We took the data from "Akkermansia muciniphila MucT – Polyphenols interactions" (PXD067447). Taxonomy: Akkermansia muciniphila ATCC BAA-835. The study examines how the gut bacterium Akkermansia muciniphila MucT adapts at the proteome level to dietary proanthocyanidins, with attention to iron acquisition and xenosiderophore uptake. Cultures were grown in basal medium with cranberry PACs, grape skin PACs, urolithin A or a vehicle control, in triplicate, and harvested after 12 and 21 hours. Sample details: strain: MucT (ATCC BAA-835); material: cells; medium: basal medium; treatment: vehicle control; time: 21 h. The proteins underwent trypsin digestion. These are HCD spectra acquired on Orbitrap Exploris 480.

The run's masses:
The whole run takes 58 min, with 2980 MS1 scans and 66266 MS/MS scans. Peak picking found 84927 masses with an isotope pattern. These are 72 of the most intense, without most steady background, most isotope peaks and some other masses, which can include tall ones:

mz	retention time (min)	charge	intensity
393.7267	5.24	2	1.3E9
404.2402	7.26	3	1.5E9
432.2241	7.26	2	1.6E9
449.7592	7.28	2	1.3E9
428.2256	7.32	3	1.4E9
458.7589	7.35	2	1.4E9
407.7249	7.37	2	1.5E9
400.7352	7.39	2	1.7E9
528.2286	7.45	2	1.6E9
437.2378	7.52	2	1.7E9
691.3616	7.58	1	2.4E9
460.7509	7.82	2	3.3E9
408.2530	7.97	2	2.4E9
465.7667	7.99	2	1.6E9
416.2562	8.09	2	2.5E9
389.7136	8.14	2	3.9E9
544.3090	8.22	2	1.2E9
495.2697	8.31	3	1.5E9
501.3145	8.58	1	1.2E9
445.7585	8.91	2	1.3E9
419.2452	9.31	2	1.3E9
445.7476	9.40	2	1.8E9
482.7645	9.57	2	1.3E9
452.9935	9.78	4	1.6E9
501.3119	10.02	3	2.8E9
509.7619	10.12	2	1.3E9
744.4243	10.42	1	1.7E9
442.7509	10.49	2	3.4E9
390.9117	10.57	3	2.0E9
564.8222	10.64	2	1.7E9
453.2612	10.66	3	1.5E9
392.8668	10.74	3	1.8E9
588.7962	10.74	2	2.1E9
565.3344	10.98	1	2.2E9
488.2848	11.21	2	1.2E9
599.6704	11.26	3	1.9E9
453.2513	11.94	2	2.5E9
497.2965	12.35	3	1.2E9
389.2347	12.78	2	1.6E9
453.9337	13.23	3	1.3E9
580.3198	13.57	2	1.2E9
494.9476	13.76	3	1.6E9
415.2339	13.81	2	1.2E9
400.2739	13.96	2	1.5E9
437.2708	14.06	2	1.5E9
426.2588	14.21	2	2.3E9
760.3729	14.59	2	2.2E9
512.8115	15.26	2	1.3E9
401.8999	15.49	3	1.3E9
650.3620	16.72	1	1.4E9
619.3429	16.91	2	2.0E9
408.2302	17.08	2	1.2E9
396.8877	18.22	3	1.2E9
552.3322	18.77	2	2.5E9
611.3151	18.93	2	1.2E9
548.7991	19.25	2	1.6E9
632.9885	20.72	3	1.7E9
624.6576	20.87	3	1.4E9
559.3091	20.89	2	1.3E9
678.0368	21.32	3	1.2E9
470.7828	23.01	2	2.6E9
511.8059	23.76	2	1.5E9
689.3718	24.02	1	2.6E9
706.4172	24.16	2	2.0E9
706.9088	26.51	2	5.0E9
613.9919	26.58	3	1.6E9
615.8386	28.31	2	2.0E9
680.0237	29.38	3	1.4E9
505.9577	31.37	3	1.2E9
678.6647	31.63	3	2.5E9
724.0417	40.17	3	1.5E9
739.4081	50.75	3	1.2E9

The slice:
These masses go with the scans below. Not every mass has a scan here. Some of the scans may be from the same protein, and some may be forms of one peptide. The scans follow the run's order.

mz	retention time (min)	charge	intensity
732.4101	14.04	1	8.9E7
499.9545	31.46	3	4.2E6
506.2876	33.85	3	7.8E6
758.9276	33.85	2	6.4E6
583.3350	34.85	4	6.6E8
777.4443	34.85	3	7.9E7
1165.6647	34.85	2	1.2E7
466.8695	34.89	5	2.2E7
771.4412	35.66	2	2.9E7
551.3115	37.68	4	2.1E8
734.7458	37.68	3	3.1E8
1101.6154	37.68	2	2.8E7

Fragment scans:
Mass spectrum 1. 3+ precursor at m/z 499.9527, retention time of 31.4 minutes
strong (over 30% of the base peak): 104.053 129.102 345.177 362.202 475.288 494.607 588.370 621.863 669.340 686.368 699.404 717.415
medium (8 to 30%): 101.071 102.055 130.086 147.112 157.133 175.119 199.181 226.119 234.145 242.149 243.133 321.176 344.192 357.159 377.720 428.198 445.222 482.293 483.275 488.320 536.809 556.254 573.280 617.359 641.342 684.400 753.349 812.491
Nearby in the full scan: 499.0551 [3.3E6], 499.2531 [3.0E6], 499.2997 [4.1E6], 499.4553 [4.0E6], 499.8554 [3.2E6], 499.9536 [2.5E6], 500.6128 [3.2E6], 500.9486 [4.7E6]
Explained peaks: 699.404 is y6; 104.053 is immonium M; 129.102 is y1-H2O; 669.340 is b6-NH3; 588.370 is y5; 686.368 is b6; 345.177 is y3-NH3; 475.288 is y4; 362.202 is y3; 234.145 is y2; 344.192 is y3-H2O; 556.254 is b5-NH3; 101.071 is immonium Q; 147.112 is y1; 573.280 is b5; 242.149 is internal-QL; 357.159 is b3-NH3; 428.198 is b4-NH3; 130.086 is y1-NH3; 445.222 is b4; 812.491 is y7
Match: MNKAQLIE(-18.01)LIQSK
Confidence in the match: 80%
Source protein: Histone family protein DNA-binding protein (Amuc_1896, B2UNJ4), if the peptide is right

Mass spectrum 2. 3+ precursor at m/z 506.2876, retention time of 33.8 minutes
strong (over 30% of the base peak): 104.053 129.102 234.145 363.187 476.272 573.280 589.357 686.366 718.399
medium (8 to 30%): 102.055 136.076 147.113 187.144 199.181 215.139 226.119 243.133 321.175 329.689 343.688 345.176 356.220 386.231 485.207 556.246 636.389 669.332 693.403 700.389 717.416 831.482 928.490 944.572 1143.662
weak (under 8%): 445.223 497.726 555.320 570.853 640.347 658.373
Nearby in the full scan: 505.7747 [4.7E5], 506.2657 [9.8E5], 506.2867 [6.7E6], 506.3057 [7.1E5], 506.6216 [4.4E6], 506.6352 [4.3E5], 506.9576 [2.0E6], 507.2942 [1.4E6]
Explained peaks: 718.399 is y6; 686.366 is b6; 104.053 is immonium M; 589.357 is y5; 234.145 is y2; 476.272 is y4; 129.102 is y1-H2O; 363.187 is y3; 573.280 is b5; 345.176 is y3-H2O; 831.482 is y7; 243.133 is internal-IE; 700.389 is y6-H2O; 693.403 is y12++; 1143.662 is y10; 356.220 is internal-LIE; 215.139 is internal-IE-CO; 636.389 is y11++; 102.055 is immonium E; 147.113 is y1; 944.572 is y8; 343.688 is b6++; 928.490 is b8; 658.373 is a6; 445.223 is b4
Match: MNKAQLIELIQ(+0.98)SK
Confidence in the match: 99%
Source protein: Histone family protein DNA-binding protein (Amuc_1896, B2UNJ4)

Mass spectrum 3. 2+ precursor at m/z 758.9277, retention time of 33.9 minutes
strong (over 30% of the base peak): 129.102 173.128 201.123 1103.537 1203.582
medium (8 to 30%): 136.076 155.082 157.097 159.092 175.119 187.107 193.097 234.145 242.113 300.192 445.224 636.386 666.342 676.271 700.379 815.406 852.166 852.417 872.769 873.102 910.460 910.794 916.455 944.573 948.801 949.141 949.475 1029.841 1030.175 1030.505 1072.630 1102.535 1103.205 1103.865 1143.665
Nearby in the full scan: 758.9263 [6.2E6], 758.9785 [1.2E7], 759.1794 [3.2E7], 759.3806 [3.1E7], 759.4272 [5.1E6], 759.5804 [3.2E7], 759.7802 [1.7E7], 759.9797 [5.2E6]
The same neutral mass as scan 2, at another charge and at about the same time. The peaks in common include scan 2's b4, y2, y8, y10 and y11++.
Explained peaks: 129.102 is y1-H2O; 1143.665 is y10; 234.145 is y2; 1072.630 is y9; 636.386 is y11++; 445.224 is b4; 944.573 is y8
Match: MNKAQLIELIQ(+0.98)SK
Confidence in the match: 80%
Source protein: Histone family protein DNA-binding protein (Amuc_1896, B2UNJ4), if the peptide is right

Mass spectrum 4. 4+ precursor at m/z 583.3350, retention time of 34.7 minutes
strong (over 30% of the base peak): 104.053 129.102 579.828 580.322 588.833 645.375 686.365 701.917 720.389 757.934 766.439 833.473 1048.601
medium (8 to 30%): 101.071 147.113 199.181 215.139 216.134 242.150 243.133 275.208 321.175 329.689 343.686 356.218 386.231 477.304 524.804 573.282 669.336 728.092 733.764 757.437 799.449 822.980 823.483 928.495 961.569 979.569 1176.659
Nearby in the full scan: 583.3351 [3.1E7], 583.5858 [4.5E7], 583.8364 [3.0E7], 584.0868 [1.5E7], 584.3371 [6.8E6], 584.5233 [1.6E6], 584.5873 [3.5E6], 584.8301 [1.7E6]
Against scan 2, the neutral mass is about 813.47 Da heavier. Recurring here: that scan's b5, b6, b6++, b8 and y1. Shifted by that mass: scan 2's y3 to 1176.659 (y11 here).
Explained peaks: 766.439 is y14++; 686.365 is b6; 645.375 is y12++; 580.322 is y11-NH3++; 129.102 is y1-H2O; 701.917 is y13++; 720.389 is y7; 104.053 is immonium M; 588.833 is y11++; 833.473 is y8; 579.828 is y11-H2O++; 1048.601 is y10; 757.934 is y14-H2O++ isotope; 823.483 is y15++ isotope; 757.437 is y14-H2O++; 573.282 is b5; 243.133 is internal-IE; 524.804 is y10++; 822.980 is y15++; 477.304 is y4; 343.686 is b6++; 928.495 is b8; 733.764 is y20+++; 215.139 is internal-IE-CO; 669.336 is b6-NH3; 356.218 is internal-LIE; 147.113 is y1; 961.569 is y9; 799.449 is b7; 1176.659 is y11; 242.150 is internal-QL; 101.071 is immonium Q; 216.134 is internal-SK; 275.208 is y2
Match: MNKAQLIELIQSKLGADTTKK
Confidence in the match: 99%
Source protein: Histone family protein DNA-binding protein (Amuc_1896, B2UNJ4)

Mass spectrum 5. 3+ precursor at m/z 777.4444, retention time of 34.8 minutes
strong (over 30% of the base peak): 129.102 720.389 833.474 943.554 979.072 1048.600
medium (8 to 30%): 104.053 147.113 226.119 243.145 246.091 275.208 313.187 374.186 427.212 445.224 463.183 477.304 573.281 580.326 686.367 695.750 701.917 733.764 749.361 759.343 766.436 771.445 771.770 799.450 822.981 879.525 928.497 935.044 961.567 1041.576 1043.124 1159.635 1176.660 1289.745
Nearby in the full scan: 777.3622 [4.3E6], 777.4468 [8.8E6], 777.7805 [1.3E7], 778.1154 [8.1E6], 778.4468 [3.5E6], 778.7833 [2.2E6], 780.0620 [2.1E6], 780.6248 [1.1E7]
Same neutral mass as scan 4, in a different charge state and at about the same time. The peaks in common include scan 4's y8, y9, y10, y11, y13++, y14++, y15++ and y20+++.
Explained peaks: 129.102 is y1-H2O; 979.072 is y18++; 833.474 is y8; 720.389 is y7; 943.554 is y17++; 1048.600 is y10; 771.770 is p-NH3+++; 445.224 is b4; 695.750 is y19+++; 879.525 is y16++; 104.053 is immonium M; 1176.660 is y11; 766.436 is y14++; 822.981 is y15++; 1043.124 is y19++; 477.304 is y4; 928.497 is b8; 246.091 is b2; 935.044 is y17-NH3++; 1041.576 is b9; 961.567 is y9; 686.367 is b6; 573.281 is b5; 374.186 is b3; 243.145 is internal-NK; 147.113 is y1; 733.764 is y20+++; 1159.635 is y11-NH3; 799.450 is b7; 427.212 is b4-H2O; 313.187 is internal-AQL; 771.445 is p-H2O+++; 580.326 is y11-NH3++; 1289.745 is y12; 701.917 is y13++; 275.208 is y2
Match: MNKAQLIELIQSKLGADTTKK
Confidence in the match: 99%
Source protein: Histone family protein DNA-binding protein (Amuc_1896, B2UNJ4)

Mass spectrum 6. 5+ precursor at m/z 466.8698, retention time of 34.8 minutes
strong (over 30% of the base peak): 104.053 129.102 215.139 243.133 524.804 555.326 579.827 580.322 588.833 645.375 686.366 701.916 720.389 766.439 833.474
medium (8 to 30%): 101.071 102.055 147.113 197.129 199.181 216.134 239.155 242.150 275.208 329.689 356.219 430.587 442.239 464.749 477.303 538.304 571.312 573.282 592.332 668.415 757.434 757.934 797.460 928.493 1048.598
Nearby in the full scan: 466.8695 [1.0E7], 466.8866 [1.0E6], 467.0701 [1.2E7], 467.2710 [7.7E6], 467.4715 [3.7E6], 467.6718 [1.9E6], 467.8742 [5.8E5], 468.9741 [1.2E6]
Same neutral mass as scan 5, at another charge and at about the same time. The peaks in common include that scan's y1, y2, y4, y7, y8, y10, y13++ and y14++.
Explained peaks: 580.322 is y11-NH3++; 104.053 is immonium M; 129.102 is y1-H2O; 645.375 is y12++; 579.827 is y11-H2O++; 588.833 is y11++; 720.389 is y7; 524.804 is y10++; 766.439 is y14++; 833.474 is y8; 215.139 is internal-IE-CO; 701.916 is y13++; 686.366 is b6; 243.133 is internal-IE; 573.282 is b5; 477.303 is y4; 101.071 is immonium Q; 757.934 is y14-H2O++ isotope; 757.434 is y14-H2O++; 1048.598 is y10; 430.587 is y12+++; 442.239 is internal-NKAQ; 928.493 is b8; 216.134 is internal-SK; 147.113 is y1; 797.460 is b14-NH3++; 102.055 is immonium E; 242.150 is internal-QL; 356.219 is internal-LIE; 592.332 is y5; 464.749 is b8++; 239.155 is y4++; 275.208 is y2
Match: MNKAQLIELIQSKLGADTTKK
Confidence in the match: 99%
Source protein: Histone family protein DNA-binding protein (Amuc_1896, B2UNJ4)

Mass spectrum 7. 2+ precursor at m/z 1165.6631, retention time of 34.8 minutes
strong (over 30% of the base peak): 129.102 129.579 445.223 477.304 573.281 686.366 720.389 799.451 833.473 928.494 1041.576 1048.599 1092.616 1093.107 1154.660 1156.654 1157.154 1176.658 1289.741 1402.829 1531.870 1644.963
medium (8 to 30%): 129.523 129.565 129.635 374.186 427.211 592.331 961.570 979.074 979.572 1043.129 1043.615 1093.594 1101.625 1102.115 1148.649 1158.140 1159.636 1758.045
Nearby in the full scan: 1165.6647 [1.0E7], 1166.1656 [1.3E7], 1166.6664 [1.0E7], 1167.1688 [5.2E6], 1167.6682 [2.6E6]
Same neutral mass as scan 5, in a different charge state and at about the same time. Recurring here: scan 5's y4, y7, y8, y9, y10, y11, y12 and y18++.
Explained peaks: 1157.154 is p-NH3++; 686.366 is b6; 1531.870 is y14; 799.451 is b7; 1176.658 is y11; 477.304 is y4; 1289.741 is y12; 445.223 is b4; 720.389 is y7; 1156.654 is p-H2O++; 1048.599 is y10; 129.102 is y1-H2O; 573.281 is b5; 1402.829 is y13; 833.473 is y8; 1041.576 is b9; 928.494 is b8; 1154.660 is b10; 1092.616 is b20++; 1644.963 is y15; 979.572 is y18++ isotope; 427.211 is b4-H2O; 961.570 is y9; 1159.636 is y11-NH3; 592.331 is y5; 1758.045 is y16; 374.186 is b3; 979.074 is y18++
Match: MNKAQLIELIQSKLGADTTKK
Confidence in the match: 99%
Source protein: Histone family protein DNA-binding protein (Amuc_1896, B2UNJ4)

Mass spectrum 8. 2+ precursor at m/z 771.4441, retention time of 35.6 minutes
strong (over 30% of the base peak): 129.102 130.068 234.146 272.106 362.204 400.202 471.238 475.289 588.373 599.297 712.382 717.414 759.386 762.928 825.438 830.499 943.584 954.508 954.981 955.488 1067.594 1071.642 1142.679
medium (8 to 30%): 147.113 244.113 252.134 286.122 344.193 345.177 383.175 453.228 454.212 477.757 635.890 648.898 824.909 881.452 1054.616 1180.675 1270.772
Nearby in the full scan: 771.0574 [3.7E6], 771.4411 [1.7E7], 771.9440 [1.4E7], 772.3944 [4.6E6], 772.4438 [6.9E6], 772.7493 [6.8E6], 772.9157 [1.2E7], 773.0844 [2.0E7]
Explained peaks: 1142.679 is y10; 1071.642 is y9; 471.238 is b4; 129.102 is y1-H2O; 830.499 is y7; 943.584 is y8; 762.928 is p-NH3++; 272.106 is b2; 362.204 is y3; 717.414 is y6; 234.146 is y2; 712.382 is b6; 475.289 is y4; 1067.594 is b9; 599.297 is b5; 400.202 is b3; 954.508 is b8; 588.373 is y5; 130.068 is a1; 383.175 is b3-NH3; 345.177 is y3-NH3; 147.113 is y1; 344.193 is y3-H2O; 635.890 is y11++; 1054.616 is y9-NH3; 454.212 is b4-NH3; 1270.772 is y11; 477.757 is b8++; 453.228 is b4-H2O; 1180.675 is b10; 244.113 is a2
Match: (+26.02)-MNKAQLIELIQSK
Confidence in the match: 90%
Source protein: Histone family protein DNA-binding protein (Amuc_1896, B2UNJ4)

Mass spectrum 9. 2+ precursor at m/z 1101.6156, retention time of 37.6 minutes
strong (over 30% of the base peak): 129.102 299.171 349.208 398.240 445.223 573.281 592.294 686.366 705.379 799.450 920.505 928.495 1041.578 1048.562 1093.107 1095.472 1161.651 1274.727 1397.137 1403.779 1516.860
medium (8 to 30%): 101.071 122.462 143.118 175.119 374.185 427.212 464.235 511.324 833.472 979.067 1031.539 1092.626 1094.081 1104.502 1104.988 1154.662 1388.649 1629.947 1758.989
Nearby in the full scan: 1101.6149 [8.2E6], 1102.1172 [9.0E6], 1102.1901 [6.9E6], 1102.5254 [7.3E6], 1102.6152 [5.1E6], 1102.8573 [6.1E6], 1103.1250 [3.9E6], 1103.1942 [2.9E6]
Against scan 4, this peptide measures about 128.09 Da lighter. Shared peaks include that scan's b5, b6, b7 and b8. Shifted by that mass: that scan's y4 to 349.208 (y3 here), y7 to 592.294 (y6 here), y8 to 705.379 (y7 here), y9 to 833.472 (y8 here), y10 to 920.505 (y9 here).
Explained peaks: 1403.779 is y13; 1093.107 is p-NH3++; 686.366 is b6; 445.223 is b4; 799.450 is b7; 129.102 is y1-H2O; 592.294 is y6; 1048.562 is y10; 1516.860 is y14; 1161.651 is y11; 573.281 is b5; 920.505 is y9; 1274.727 is y12; 1041.578 is b9; 705.379 is y7; 349.208 is y3; 928.495 is b8; 427.212 is b4-H2O; 1154.662 is b10; 1629.947 is y15; 979.067 is y18++; 374.185 is b3; 101.071 is immonium Q; 1031.539 is y10-NH3; 464.235 is y4; 833.472 is y8
Match: MNKAQLIELIQSKLGADTTK
Confidence in the match: 99%
Source protein: Histone family protein DNA-binding protein (Amuc_1896, B2UNJ4)

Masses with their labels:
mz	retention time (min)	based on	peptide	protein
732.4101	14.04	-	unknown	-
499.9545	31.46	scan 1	MNKAQLIE(-18.01)LIQSK (uncertain)	Histone family protein DNA-binding protein (B2UNJ4), if the peptide is right
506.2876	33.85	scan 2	MNKAQLIELIQ(+0.98)SK	Histone family protein DNA-binding protein (B2UNJ4)
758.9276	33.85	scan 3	MNKAQLIELIQ(+0.98)SK (uncertain)	Histone family protein DNA-binding protein (B2UNJ4), if the peptide is right
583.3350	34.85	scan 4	MNKAQLIELIQSKLGADTTKK	Histone family protein DNA-binding protein (B2UNJ4)
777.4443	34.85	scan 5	MNKAQLIELIQSKLGADTTKK	Histone family protein DNA-binding protein (B2UNJ4)
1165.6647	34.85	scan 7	MNKAQLIELIQSKLGADTTKK	Histone family protein DNA-binding protein (B2UNJ4)
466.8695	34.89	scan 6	MNKAQLIELIQSKLGADTTKK	Histone family protein DNA-binding protein (B2UNJ4)
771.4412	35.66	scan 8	(+26.02)-MNKAQLIELIQSK	Histone family protein DNA-binding protein (B2UNJ4)
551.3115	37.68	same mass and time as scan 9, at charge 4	MNKAQLIELIQSKLGADTTK	Histone family protein DNA-binding protein (B2UNJ4)
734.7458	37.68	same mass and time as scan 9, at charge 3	MNKAQLIELIQSKLGADTTK	Histone family protein DNA-binding protein (B2UNJ4)
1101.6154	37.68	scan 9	MNKAQLIELIQSKLGADTTK	Histone family protein DNA-binding protein (B2UNJ4)

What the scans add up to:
- Scans 2, 4, 5, 6, 7, 8 and 9: 3 peptides of Histone family protein DNA-binding protein (Amuc_1896, B2UNJ4). These scans cover residues 1-21 of its 89 residues. Scans 1 and 3 may belong here too.